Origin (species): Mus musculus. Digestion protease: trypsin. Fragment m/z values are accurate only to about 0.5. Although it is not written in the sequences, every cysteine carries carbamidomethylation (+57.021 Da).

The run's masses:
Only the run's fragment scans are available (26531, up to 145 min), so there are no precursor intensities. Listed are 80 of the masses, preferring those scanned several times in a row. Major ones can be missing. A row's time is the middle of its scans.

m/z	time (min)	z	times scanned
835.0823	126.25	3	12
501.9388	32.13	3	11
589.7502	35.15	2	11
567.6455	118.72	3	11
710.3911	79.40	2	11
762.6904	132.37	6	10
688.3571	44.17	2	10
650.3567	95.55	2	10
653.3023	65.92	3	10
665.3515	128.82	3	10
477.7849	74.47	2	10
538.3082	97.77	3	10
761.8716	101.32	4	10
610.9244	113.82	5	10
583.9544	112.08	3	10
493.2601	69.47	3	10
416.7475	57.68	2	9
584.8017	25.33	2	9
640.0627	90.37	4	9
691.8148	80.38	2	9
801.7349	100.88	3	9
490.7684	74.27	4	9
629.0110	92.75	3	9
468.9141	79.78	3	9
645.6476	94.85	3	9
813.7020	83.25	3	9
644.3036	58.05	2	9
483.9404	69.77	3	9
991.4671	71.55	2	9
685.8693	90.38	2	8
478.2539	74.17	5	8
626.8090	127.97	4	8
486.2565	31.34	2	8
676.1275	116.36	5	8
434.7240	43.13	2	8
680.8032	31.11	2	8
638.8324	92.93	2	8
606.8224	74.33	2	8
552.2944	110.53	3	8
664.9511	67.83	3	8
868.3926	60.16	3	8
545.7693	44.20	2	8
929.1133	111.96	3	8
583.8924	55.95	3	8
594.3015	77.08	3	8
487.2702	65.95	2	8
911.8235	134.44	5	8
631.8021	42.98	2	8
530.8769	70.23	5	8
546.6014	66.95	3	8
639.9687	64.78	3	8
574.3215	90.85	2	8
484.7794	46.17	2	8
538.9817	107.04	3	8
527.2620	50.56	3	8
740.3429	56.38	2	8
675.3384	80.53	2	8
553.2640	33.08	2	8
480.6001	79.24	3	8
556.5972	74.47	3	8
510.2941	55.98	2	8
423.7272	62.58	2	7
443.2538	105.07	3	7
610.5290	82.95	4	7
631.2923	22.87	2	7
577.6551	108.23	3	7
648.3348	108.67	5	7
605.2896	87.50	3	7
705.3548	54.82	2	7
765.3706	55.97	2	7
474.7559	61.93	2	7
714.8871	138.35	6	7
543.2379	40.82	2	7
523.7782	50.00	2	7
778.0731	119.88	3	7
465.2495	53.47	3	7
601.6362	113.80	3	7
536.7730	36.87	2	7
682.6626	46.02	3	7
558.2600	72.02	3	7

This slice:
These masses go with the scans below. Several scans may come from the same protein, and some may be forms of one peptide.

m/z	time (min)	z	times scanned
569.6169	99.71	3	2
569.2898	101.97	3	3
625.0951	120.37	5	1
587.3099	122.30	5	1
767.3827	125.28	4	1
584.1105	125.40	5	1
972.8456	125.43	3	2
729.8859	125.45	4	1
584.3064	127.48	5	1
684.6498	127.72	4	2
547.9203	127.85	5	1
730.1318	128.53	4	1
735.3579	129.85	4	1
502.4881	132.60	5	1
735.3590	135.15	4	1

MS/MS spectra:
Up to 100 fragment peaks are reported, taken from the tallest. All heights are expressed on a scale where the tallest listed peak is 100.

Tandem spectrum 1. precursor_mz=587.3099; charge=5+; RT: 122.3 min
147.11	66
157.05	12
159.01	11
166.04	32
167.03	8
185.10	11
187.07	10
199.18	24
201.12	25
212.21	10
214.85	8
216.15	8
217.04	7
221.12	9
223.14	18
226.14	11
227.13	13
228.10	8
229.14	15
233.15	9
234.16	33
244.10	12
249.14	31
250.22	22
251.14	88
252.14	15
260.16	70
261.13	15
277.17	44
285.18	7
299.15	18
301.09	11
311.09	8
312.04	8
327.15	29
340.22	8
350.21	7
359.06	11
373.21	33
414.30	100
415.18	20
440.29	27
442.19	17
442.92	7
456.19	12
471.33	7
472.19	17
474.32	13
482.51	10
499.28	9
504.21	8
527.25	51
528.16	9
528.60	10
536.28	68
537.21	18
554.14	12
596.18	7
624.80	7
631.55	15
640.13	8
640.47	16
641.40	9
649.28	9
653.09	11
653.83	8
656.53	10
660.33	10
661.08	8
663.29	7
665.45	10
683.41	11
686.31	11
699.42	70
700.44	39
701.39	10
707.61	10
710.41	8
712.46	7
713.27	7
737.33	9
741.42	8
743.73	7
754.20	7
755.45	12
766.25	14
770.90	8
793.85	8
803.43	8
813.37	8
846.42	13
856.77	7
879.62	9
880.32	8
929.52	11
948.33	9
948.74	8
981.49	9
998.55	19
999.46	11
Suggested sequence: IHYLLNEDIM(ox)KNEKDLTFYYLIK [almost certain]
Source protein: Pregnancy zone protein (Pzp, Q61838)
Ion assignments: y1 (147.11), y2 (260.16), y3 (373.21), y4 (536.28), y5 (699.42), y5 2+ (350.21), y6 (846.42), b2 (251.14), b3 (414.30), b4 (527.25), b5 (640.47), b7 2+ (442.19), b8 (998.55), b14 2+ (879.62), b2-H2O (233.15), b8-NH3 (981.49), a2 (223.14), y7-H2O or b22 3+ (929.52), b3 M+1 (415.18), b4 M+1 (528.16), y4 M+1 (537.21), y5 M+1 (700.44), b8 M+1 (999.46)

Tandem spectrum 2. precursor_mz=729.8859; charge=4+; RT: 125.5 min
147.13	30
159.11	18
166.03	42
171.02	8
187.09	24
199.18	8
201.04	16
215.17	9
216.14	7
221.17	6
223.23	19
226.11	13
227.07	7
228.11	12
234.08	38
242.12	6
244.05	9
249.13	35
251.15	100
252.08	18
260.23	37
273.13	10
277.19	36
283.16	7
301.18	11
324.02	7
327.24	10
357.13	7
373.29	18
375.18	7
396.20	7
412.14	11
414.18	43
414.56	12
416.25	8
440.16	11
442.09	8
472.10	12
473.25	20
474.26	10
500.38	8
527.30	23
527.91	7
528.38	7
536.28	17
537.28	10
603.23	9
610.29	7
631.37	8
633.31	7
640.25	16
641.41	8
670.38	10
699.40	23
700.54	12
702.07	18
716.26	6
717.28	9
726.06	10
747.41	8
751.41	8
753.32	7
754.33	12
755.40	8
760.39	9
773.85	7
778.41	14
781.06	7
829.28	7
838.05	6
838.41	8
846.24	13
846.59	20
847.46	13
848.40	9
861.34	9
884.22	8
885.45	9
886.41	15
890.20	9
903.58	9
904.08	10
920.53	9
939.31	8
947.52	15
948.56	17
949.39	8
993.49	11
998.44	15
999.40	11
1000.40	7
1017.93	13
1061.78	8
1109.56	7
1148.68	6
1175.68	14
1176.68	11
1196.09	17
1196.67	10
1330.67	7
Relative to scan 1, this peptide measures about 16.00 Da lighter. Recurring here: that scan's b4, b8, y1, y2, y3, y4, y5 and y6.
Suggested sequence: IHYLLNEDIMKNEKDLTFYYLIK [almost certain]
Source protein: Pregnancy zone protein (Pzp, Q61838)
Ion assignments: y1 (147.13), y2 (260.23), y3 (373.29), y4 (536.28), y5 (699.40), y6 (846.59), y7 (947.52), y9 (1175.68), y12 2+ (773.85), y13 2+ (838.41), y14 2+ (903.58), y19 2+ (1196.09), b2 (251.15), b3 (414.18), b4 (527.30), b6 (754.33), b8 (998.44), b18 2+ (1109.56), y2-H2O (242.12), b3-H2O (396.20), a2 (223.23), y5 M+1 (700.54), y6 M+1 (847.46), b8 M+1 (999.40), y9 M+1 (1176.68)

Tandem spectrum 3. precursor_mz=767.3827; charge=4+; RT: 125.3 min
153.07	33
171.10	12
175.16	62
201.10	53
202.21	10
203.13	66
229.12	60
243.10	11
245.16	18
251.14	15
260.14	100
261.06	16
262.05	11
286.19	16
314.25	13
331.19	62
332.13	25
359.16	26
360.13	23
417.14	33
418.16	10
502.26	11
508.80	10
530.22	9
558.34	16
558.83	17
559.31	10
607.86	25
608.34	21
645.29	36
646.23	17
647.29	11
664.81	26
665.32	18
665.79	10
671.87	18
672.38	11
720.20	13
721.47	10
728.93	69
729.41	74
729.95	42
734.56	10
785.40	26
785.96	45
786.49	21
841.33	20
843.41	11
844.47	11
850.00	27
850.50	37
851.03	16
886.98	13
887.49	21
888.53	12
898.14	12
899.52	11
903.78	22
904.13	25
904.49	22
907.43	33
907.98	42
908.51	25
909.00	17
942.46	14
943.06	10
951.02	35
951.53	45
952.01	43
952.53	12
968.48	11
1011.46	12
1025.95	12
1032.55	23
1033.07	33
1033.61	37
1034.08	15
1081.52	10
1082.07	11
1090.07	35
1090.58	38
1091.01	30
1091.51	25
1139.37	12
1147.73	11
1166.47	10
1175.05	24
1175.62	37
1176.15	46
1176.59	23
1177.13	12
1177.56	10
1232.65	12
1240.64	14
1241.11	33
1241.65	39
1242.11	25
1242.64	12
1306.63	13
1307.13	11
Suggested sequence: AMGVPMMGLDYSDEINQVVEVRETVRK [almost certain]
Source protein: Pregnancy zone protein (Pzp, Q61838)
Ion assignments: y7 (887.49), y12 2+ (728.93), y13 2+ (785.40), y14 2+ (850.00), y15 2+ (907.98), y16 2+ (951.02), y17 2+ (1032.55), y18 2+ (1090.07), y20 2+ (1175.05), y21 2+ (1241.11), b2 (203.13), b3 (260.14), b4 (359.16), b11 (1166.47), b19 2+ (1025.95), y2-NH3 (286.19), a2 (175.16)

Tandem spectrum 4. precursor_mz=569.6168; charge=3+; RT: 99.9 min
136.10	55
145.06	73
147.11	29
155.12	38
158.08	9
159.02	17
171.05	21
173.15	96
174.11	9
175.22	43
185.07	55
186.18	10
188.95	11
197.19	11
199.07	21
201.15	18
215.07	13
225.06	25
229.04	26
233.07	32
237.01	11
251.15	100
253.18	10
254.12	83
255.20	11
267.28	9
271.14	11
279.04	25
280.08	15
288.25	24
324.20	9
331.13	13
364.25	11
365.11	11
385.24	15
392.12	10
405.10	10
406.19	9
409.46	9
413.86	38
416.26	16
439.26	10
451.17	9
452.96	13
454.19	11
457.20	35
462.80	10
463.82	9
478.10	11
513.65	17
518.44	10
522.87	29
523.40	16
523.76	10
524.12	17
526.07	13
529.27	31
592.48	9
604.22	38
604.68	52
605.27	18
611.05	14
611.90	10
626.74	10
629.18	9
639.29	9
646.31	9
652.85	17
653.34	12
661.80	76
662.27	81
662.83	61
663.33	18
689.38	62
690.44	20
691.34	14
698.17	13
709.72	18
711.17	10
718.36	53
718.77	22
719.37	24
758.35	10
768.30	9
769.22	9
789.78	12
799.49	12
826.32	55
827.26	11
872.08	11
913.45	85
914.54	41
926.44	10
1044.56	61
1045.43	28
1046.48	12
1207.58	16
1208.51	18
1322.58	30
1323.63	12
Suggested sequence: ATVLN(deam)YMSHCIQIR [almost certain]
Source protein: Pregnancy zone protein (Pzp, Q61838)
Ion assignments: y1 (175.22), y2 (288.25), y3 (416.26), y4 (529.27), y5 (689.38), y6 (826.32), y6 2+ (413.86), y7 (913.45), y7 2+ (457.20), y8 (1044.56), y8 2+ (522.87), y9 (1207.58), y9 2+ (604.68), y10 (1322.58), y10 2+ (662.27), y11 2+ (718.36), b2 (173.15), b4 (385.24), y1-NH3 (158.08), y2-NH3 (271.14), b2-H2O (155.12), b3-H2O (254.12), a2 (145.06), b11 2+ or b6-NH3 (646.31), imm. Y (136.10), y5 M+1 (690.44), y6 M+1 (827.26), y7 M+1 (914.54), y8 M+1 (1045.43), y10 M+1 (1323.63)

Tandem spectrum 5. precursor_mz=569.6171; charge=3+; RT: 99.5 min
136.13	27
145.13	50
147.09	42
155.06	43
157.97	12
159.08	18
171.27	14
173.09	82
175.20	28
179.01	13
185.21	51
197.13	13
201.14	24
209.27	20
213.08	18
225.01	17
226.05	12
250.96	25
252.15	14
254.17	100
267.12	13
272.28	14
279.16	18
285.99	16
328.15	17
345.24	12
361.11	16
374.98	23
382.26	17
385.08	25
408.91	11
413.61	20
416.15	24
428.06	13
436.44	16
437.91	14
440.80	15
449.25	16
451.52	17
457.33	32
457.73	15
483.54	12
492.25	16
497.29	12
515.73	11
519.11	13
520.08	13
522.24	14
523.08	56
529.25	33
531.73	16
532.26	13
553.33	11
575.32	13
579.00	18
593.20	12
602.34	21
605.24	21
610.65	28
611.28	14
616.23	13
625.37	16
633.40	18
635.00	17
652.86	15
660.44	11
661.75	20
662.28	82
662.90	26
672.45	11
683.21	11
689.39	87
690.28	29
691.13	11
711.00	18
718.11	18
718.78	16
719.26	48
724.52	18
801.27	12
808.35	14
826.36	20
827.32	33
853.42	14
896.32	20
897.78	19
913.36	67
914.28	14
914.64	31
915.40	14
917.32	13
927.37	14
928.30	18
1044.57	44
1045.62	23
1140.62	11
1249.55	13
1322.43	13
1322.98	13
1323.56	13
The same precursor as scan 4 and at about the same time. The peaks in common include scan 4's y5, y6, y7, y7 2+, y8, y8 2+, y10 and y10 2+.
Suggested sequence: ATVLN(deam)YMSHCIQIR [highly likely]
Source protein: Pregnancy zone protein (Pzp, Q61838)
Ion assignments: y1 (175.20), y3 (416.15), y4 (529.25), y5 (689.39), y6 (826.36), y7 (913.36), y7 2+ (457.33), y8 (1044.57), y8 2+ (523.08), y10 (1322.43), y10 2+ (662.28), b2 (173.09), b4 (385.08), y1-NH3 (157.97), y6-H2O (808.35), b2-H2O (155.06), a2 (145.13), imm. Y (136.13), y5 M+1 (690.28), y7 M+1 (914.28), y8 M+1 (1045.62)

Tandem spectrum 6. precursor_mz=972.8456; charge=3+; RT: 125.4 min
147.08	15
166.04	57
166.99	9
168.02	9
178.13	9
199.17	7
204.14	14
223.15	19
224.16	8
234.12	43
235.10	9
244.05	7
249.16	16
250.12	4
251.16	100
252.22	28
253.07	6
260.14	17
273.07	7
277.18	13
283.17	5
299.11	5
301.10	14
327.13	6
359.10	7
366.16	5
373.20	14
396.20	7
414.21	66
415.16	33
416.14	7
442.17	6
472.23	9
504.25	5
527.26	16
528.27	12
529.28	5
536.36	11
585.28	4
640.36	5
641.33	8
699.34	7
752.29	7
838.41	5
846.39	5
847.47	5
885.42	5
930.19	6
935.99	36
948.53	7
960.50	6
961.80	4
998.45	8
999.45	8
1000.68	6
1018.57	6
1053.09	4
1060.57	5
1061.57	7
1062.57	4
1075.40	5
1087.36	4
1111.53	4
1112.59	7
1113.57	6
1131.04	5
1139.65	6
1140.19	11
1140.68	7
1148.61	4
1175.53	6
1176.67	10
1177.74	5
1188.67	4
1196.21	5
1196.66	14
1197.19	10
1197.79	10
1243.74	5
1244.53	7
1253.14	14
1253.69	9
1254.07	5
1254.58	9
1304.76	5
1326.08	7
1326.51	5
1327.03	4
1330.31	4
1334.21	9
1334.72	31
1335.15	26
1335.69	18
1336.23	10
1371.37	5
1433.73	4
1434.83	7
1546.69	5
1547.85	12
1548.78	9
The same neutral mass as scan 2, in a different charge state and at about the same time. Recurring here: that scan's b8, y1, y2, y3, y4, y5, y6 and y9.
Suggested sequence: IHYLLNEDIMKNEKDLTFYYLIK [almost certain]
Source protein: Pregnancy zone protein (Pzp, Q61838)
Ion assignments: y1 (147.08), y2 (260.14), y3 (373.20), y4 (536.36), y5 (699.34), y6 (846.39), y8 (1060.57), y9 (1175.53), b2 (251.16), b3 (414.21), b4 (527.26), b5 (640.36), b7 2+ (442.17), b8 (998.45), b9 (1111.53), b3-H2O (396.20), a2 (223.15)

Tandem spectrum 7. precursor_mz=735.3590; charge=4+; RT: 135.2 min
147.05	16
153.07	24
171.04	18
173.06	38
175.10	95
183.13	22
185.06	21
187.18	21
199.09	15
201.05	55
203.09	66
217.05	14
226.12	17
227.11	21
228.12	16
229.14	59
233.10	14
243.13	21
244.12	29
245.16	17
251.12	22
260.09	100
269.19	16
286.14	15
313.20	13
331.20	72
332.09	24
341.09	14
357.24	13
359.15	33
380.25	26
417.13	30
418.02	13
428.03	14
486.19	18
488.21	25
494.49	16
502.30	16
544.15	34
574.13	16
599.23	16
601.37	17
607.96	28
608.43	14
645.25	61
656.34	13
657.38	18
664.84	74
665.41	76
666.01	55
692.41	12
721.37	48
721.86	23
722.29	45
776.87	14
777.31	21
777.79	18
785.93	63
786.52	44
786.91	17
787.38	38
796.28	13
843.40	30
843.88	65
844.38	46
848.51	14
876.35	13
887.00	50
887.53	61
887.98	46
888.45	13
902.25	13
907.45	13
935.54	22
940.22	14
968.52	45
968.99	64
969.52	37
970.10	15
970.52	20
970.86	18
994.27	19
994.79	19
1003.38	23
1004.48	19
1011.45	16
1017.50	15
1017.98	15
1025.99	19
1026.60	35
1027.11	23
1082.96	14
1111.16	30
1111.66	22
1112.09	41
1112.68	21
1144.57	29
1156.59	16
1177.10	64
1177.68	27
Against scan 3, the neutral mass is about 128.09 Da lighter. Shared peaks include that scan's b2, b3 and b4. Moved by the same mass, divided by the ion's charge: that scan's y14 2+ to 785.93 (y13 2+ here), y15 2+ to 843.88 (y14 2+ here), y16 2+ to 887.00 (y15 2+ here), y17 2+ to 968.99 (y16 2+ here), y20 2+ to 1111.16 (y19 2+ here).
Suggested sequence: AMGVPMMGLDYSDEINQVVEVRETVR [almost certain]
Source protein: Pregnancy zone protein (Pzp, Q61838)
Ion assignments: y1 (175.10), y8 2+ (494.49), y10 2+ (607.96), y13 2+ (785.93), y14 2+ (843.88), y15 2+ (887.00), y16 2+ (968.99), y19 2+ (1111.16), b2 (203.09), b3 (260.09), b4 (359.15), b10 (1003.38), y3-H2O (357.24), b2-H2O (185.06), b4-H2O (341.09), y17 2+ or b19 2+ (1025.99)

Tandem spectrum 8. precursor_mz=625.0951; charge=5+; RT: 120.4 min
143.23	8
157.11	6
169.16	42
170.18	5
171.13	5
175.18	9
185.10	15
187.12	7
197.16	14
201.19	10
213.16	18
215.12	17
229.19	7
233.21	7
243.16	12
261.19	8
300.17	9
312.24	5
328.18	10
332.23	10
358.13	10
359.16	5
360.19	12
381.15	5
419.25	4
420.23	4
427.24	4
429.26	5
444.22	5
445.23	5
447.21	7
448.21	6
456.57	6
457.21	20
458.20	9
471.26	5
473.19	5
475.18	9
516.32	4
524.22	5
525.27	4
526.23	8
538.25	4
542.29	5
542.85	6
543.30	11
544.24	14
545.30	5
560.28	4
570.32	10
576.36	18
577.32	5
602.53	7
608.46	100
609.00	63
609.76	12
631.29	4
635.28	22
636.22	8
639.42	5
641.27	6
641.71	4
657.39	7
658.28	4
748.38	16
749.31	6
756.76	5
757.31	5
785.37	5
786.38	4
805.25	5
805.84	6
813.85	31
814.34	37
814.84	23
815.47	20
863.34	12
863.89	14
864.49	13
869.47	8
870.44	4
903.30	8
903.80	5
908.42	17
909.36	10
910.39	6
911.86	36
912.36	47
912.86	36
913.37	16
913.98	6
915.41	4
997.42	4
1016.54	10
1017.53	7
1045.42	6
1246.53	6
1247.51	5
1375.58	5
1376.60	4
Suggested sequence: VDLEISPDFLAVPVGGHENSHCICGNER [almost certain]
Source protein: Pregnancy zone protein (Pzp, Q61838)
Ion assignments: y1 (175.18), y4 (475.18), y5 (635.28), y6 (748.38), y7 (908.42), y8 (1045.42), y10 (1246.53), y11 (1375.58), y13 2+ (785.37), y14 2+ (813.85), y14 3+ (543.30), y15 2+ (863.34), y16 2+ (912.36), y16 3+ (608.46), b2 (215.12), b3 (328.18), b4 (457.21), b5 (570.32), b6 (657.39), b8 (869.47), b9 (1016.54), y1-H2O (157.11), b2-H2O (197.16), b6-H2O (639.42), a2 (187.12), a3 (300.17), a4 (429.26), y5 M+1 (636.22), b6 M+1 (658.28), y6 M+1 (749.31), b8 M+1 (870.44), y7 M+1 (909.36), b9 M+1 (1017.53), y10 M+1 (1247.51), y11 M+1 (1376.60)

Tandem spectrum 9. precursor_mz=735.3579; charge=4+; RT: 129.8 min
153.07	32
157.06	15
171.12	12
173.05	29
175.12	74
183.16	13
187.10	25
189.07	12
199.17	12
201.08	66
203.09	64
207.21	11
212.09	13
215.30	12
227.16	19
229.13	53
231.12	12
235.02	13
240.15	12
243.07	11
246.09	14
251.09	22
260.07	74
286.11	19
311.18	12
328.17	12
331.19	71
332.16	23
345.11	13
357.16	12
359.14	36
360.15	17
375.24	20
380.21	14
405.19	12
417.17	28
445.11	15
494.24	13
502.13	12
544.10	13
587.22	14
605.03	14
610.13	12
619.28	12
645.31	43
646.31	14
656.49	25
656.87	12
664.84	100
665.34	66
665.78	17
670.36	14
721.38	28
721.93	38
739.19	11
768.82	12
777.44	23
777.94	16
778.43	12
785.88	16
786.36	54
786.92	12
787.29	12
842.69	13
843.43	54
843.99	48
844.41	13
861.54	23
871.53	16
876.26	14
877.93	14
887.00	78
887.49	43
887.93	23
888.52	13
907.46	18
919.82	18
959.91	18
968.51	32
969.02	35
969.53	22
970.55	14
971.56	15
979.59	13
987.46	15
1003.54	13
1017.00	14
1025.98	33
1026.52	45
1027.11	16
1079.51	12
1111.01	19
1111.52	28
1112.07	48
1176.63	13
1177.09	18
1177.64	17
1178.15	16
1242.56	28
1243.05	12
Same precursor as scan 7, but 5 min earlier. Recurring here: scan 7's b4, b10, y1, y13 2+, y14 2+, y15 2+, y16 2+ and y19 2+.
Suggested sequence: AMGVPMMGLDYSDEINQVVEVRETVR [almost certain]
Source protein: Pregnancy zone protein (Pzp, Q61838)
Ion assignments: y1 (175.12), y3 (375.24), y8 (987.46), y11 2+ (664.84), y13 2+ (786.36), y14 2+ (843.43), y15 2+ (887.00), y16 2+ (968.51), y19 2+ (1111.01), y20 2+ (1176.63), b2 (203.09), b3 (260.07), b4 (359.14), b6 (587.22), b10 (1003.54), y1-H2O (157.06), y17 2+ or b19 2+ (1025.98)

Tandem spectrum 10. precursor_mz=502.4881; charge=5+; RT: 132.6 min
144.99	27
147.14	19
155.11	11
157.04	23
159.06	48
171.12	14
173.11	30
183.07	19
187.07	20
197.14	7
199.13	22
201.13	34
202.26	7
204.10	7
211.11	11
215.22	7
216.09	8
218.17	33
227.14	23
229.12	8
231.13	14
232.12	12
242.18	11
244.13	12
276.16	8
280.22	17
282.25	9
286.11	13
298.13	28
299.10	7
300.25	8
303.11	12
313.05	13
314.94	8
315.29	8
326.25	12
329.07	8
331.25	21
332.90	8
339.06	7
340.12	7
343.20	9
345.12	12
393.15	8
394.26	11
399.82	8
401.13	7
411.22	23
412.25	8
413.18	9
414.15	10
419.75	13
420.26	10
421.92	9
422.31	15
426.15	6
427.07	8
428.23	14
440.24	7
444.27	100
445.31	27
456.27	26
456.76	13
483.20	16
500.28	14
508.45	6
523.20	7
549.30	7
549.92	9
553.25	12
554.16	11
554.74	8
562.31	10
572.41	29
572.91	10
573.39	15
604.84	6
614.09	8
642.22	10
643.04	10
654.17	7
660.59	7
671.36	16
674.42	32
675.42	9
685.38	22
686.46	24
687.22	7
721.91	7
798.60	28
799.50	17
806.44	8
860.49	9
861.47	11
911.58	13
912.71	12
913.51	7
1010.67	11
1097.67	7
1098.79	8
Suggested sequence: AAPLSLCALTAVDQSVLLLKPEAK [almost certain]
Source protein: Pregnancy zone protein (Pzp, Q61838)
Ion assignments: y1 (147.14), y2 (218.17), y4 (444.27), y5 (572.41), y6 2+ (343.20), y7 (798.60), y7 2+ (399.82), y8 (911.58), y8 2+ (456.27), y9 (1010.67), y10 (1097.67), y10 2+ (549.30), y15 2+ (806.44), b5 (440.24), y2-NH3 (201.13), b5-H2O (422.31), y6 or a7 (685.38), y4 M+1 (445.31)

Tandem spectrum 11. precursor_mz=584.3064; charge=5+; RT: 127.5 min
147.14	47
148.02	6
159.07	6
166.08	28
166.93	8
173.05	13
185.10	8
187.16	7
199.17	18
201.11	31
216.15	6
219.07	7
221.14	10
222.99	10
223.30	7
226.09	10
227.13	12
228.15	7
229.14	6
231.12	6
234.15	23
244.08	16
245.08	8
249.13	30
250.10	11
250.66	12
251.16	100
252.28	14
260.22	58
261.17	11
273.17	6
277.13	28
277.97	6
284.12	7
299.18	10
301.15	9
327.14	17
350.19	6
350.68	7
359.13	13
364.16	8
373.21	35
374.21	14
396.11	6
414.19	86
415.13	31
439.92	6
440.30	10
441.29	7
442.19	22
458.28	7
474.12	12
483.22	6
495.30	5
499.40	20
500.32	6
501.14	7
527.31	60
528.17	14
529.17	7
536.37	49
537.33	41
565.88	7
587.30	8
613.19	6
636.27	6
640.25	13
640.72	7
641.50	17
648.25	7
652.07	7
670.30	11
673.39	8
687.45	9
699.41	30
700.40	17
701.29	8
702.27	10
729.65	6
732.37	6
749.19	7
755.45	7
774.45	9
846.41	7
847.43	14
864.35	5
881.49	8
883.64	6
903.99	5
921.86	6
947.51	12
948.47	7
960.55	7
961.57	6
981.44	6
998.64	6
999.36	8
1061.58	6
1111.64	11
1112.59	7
Relative to scan 6, this peptide measures about 0.98 Da heavier. Shared peaks include that scan's b8, b9, y1, y2, y3, y4, y5 and y6.
Suggested sequence: IHYLLNEDIMKN(deam)EKDLTFYYLIK [highly likely]
Source protein: Pregnancy zone protein (Pzp, Q61838)
Ion assignments: y1 (147.14), y2 (260.22), y3 (373.21), y3 2+ (187.16), y4 (536.37), y5 (699.41), y5 2+ (350.19), y6 (846.41), y7 (947.51), y12 2+ (774.45), y14 2+ (903.99), y15 2+ (960.55), b2 (251.16), b3 (414.19), b4 (527.31), b5 (640.25), b7 2+ (442.19), b8 (998.64), b9 (1111.64), b8-NH3 (981.44), b3 M+1 (415.13), b4 M+1 (528.17), y5 M+1 (700.40), y7 M+1 (948.47), b9 M+1 (1112.59)

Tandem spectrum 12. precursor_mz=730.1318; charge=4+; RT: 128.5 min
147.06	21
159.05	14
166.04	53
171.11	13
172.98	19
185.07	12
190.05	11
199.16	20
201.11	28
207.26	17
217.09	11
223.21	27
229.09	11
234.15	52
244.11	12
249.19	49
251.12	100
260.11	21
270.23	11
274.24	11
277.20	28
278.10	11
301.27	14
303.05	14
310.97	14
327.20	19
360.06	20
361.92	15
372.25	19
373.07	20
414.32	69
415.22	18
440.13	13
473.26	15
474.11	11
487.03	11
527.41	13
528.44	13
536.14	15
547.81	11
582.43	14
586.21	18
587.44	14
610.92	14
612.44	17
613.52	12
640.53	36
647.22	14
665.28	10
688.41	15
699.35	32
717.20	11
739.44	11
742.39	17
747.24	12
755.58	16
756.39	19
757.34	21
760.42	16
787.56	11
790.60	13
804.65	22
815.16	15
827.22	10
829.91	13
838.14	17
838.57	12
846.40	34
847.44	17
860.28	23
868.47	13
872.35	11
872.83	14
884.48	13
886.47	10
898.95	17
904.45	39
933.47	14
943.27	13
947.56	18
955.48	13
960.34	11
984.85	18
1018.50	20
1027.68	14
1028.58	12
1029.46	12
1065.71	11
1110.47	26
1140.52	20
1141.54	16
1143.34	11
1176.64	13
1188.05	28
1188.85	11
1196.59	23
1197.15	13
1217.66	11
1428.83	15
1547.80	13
Same neutral mass as scan 11, at another charge. Shared peaks include that scan's b2, b3, y1, y2, y5, y6, y7 and y14 2+.
Suggested sequence: IHYLLNEDIMKN(deam)EKDLTFYYLIK [about even]; IHYLLN(deam)EDIMKNEKDLTFYYLIK [less likely]
Too few site-determining ions to place the modification firmly.
Source protein: Pregnancy zone protein (Pzp, Q61838), if the peptide is right
Ion assignments, taking the likeliest candidate: y1 (147.06), y2 (260.11), y5 (699.35), y6 (846.40), y7 (947.56), y12 (1547.80), y13 2+ (838.57), y14 2+ (904.45), y16 2+ (1018.50), y19 2+ (1196.59), b2 (251.12), b3 (414.32), b14 2+ (872.35), b18 2+ (1110.47), b5 or y15 3+ (640.53), b3 M+1 (415.22), y6 M+1 (847.44)

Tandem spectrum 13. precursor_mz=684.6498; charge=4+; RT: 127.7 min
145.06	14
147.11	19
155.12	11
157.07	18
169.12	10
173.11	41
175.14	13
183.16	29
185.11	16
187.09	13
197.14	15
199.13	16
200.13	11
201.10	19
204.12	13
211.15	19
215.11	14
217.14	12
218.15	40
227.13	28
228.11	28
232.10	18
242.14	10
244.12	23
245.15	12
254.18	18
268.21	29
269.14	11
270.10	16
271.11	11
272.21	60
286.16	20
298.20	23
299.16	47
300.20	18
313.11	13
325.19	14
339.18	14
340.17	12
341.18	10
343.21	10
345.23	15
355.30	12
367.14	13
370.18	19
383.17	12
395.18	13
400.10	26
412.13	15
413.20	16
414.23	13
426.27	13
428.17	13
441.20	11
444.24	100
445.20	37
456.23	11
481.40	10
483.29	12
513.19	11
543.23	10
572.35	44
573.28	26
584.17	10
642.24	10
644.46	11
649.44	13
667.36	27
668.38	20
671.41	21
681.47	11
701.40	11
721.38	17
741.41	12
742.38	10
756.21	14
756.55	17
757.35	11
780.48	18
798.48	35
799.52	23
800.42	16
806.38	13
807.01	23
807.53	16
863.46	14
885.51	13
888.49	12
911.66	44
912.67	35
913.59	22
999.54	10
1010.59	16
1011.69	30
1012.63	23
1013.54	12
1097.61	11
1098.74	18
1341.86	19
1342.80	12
Relative to scan 10, the neutral mass is about 227.17 Da heavier. Recurring here: that scan's y4, y5, y6 2+, y7, y8, y9, y10 and y15 2+. Moved by the same mass: scan 10's b5 to 667.36 (b7 here).
Suggested sequence: VKAAPLSLCALTAVDQSVLLLKPEAK [almost certain]
Source protein: Pregnancy zone protein (Pzp, Q61838)
Ion assignments: y1 (147.11), y2 (218.15), y4 (444.24), y5 (572.35), y6 2+ (343.21), y7 (798.48), y8 (911.66), y9 (1010.59), y10 (1097.61), y15 2+ (806.38), b3 (299.16), b4 (370.18), b7 (667.36), b8 (780.48), b10 (1011.69), y2-NH3 (201.10), y4-H2O (426.27), b2-NH3 (211.15), y14 2+ or b15 2+ (756.21), b17 2+ or y16 2+ (863.46), y4 M+1 (445.20), y7 M+1 (799.52), b10 M+1 (1012.63)

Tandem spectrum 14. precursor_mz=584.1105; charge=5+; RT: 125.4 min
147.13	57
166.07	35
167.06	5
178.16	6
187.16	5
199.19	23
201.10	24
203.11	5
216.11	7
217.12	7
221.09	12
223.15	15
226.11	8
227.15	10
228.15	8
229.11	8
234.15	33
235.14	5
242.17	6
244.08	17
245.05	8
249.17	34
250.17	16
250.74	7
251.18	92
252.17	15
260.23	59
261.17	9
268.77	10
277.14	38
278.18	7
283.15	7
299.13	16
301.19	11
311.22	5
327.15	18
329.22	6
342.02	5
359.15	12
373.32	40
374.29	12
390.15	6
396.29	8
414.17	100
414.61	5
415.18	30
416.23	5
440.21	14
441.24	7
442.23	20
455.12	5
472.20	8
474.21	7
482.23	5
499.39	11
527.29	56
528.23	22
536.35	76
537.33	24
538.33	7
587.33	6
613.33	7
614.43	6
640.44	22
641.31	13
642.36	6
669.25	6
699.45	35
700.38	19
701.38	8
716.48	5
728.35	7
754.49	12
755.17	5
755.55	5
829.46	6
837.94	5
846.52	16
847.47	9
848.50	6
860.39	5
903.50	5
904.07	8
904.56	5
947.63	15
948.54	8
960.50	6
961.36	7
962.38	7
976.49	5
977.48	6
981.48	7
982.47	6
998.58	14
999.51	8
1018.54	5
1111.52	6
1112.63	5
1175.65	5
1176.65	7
The same neutral mass as scan 6, at another charge and at about the same time. The peaks in common include that scan's b9, y1, y2, y3, y4, y5, y6 and y9.
Suggested sequence: IHYLLNEDIMKNEKDLTFYYLIK [almost certain]
Source protein: Pregnancy zone protein (Pzp, Q61838)
Ion assignments: y1 (147.13), y2 (260.23), y3 (373.32), y3 2+ (187.16), y4 (536.35), y4 2+ (268.77), y5 (699.45), y6 (846.52), y7 (947.63), y9 (1175.65), y14 2+ (903.50), b2 (251.18), b3 (414.17), b4 (527.29), b5 (640.44), b6 (754.49), b7 2+ (442.23), b8 (998.58), b9 (1111.52), y2-H2O (242.17), b3-H2O (396.29), b8-NH3 (981.48), a2 (223.15), y3 M+1 (374.29), b4 M+1 (528.23), y4 M+1 (537.33), y5 M+1 (700.38), y6 M+1 (847.47), y7 M+1 (948.54), b8 M+1 (999.51), b9 M+1 (1112.63)

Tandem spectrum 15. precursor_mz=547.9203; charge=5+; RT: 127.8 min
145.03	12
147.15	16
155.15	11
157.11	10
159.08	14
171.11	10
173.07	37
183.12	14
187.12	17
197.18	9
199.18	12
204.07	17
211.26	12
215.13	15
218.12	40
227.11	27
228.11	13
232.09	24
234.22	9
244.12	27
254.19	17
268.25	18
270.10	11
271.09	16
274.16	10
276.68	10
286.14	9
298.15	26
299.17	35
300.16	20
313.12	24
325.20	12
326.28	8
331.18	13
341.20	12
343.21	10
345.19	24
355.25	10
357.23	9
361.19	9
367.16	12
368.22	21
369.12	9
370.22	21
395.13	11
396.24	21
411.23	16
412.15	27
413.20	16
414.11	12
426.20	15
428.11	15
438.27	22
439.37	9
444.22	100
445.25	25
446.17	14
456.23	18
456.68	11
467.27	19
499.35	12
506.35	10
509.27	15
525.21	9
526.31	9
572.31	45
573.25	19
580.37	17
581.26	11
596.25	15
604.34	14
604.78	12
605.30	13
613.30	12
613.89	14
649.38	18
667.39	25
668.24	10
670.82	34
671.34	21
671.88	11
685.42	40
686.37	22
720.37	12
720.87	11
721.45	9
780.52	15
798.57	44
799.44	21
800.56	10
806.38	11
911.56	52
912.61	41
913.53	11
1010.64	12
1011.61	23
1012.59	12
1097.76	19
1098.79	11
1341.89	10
Same neutral mass as scan 13, at another charge and at about the same time. The peaks in common include that scan's y4, y5, y6 2+, y7, y8, y9, y10 and y15 2+.
Suggested sequence: VKAAPLSLCALTAVDQSVLLLKPEAK [almost certain]
Source protein: Pregnancy zone protein (Pzp, Q61838)
Ion assignments: y1 (147.15), y2 (218.12), y4 (444.22), y5 (572.31), y6 (685.42), y6 2+ (343.21), y7 (798.57), y8 (911.56), y9 (1010.64), y10 (1097.76), y12 2+ (670.82), y13 2+ (720.37), y15 2+ (806.38), b3 (299.17), b4 (370.22), b5 (467.27), b5 2+ (234.22), b6 (580.37), b7 (667.39), b8 (780.52), b10 (1011.61), y4-H2O (426.20), b12 2+ or y11 2+ (613.30), y4 M+1 (445.25), y5 M+1 (573.25), b7 M+1 (668.24), y6 M+1 (686.37), y7 M+1 (799.44), b10 M+1 (1012.59), y10 M+1 (1098.79)

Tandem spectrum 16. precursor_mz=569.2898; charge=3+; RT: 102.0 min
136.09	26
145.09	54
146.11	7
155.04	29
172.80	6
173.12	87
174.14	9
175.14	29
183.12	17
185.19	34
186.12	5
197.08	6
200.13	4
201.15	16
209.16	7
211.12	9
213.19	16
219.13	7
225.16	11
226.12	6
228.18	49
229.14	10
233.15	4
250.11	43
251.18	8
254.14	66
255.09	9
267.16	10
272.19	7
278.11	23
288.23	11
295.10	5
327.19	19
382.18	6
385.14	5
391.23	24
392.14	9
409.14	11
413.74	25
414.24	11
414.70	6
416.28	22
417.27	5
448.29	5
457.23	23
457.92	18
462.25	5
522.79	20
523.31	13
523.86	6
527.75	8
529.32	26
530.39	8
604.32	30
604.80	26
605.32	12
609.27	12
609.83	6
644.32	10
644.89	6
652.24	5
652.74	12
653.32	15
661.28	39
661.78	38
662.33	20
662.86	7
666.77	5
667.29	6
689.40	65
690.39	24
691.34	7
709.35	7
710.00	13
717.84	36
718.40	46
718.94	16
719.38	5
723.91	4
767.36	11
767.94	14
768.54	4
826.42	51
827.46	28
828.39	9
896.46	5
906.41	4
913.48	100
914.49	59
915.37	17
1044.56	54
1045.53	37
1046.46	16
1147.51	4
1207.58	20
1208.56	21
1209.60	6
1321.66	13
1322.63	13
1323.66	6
Compared with scan 4, this peptide measures about 0.98 Da lighter. Shared peaks include scan 4's y6, y6 2+, y7, y7 2+, y8, y8 2+, y9 and y9 2+.
Suggested sequence: ATVLNYMSHCIQIR [almost certain]
Source protein: Pregnancy zone protein (Pzp, Q61838)
Ion assignments: y1 (175.14), y2 (288.23), y3 (416.28), y4 (529.32), y5 (689.40), y6 (826.42), y6 2+ (413.74), y7 (913.48), y7 2+ (457.23), y8 (1044.56), y8 2+ (522.79), y9 (1207.58), y9 2+ (604.32), y10 (1321.66), y10 2+ (661.28), y11 2+ (717.84), y12 2+ (767.36), b2 (173.12), b3 (272.19), b4 (385.14), b12 2+ (710.00), y7-NH3 (896.46), y7-H2O 2+ (448.29), b2-H2O (155.04), b3-H2O (254.14), b6-H2O (644.32), a2 (145.09), imm. Y (136.09), y3 M+1 (417.27), y4 M+1 (530.39), y5 M+1 (690.39), y6 M+1 (827.46), y7 M+1 (914.49), y8 M+1 (1045.53), y10 M+1 (1322.63)

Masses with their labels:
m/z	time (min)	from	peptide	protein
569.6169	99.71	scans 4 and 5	ATVLN(deam)YMSHCIQIR	Pzp
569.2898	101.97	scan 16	ATVLNYMSHCIQIR	Pzp
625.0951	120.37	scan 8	VDLEISPDFLAVPVGGHENSHCICGNER	Pzp
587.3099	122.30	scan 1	IHYLLNEDIM(ox)KNEKDLTFYYLIK	Pzp
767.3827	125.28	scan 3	AMGVPMMGLDYSDEINQVVEVRETVRK	Pzp
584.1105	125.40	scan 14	IHYLLNEDIMKNEKDLTFYYLIK	Pzp
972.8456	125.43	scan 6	IHYLLNEDIMKNEKDLTFYYLIK	Pzp
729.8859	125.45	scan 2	IHYLLNEDIMKNEKDLTFYYLIK	Pzp
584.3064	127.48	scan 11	IHYLLNEDIMKN(deam)EKDLTFYYLIK	Pzp
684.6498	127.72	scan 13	VKAAPLSLCALTAVDQSVLLLKPEAK	Pzp
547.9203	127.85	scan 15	VKAAPLSLCALTAVDQSVLLLKPEAK	Pzp
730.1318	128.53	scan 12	IHYLLNEDIMKN(deam)EKDLTFYYLIK (uncertain)	Pzp, if the peptide is right
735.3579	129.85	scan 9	AMGVPMMGLDYSDEINQVVEVRETVR	Pzp
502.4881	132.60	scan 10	AAPLSLCALTAVDQSVLLLKPEAK	Pzp
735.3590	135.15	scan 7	AMGVPMMGLDYSDEINQVVEVRETVR	Pzp

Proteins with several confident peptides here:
- Scans 1, 2, 3, 4, 5, 6, 7, 8, 9, 10, 11, 13, 14, 15 and 16: 7 peptides of Pregnancy zone protein (Pzp, Q61838). These scans cover residues 477-499, 586-611, 719-745 and 824-865 of its 1495 residues. Scan 12 may belong here too.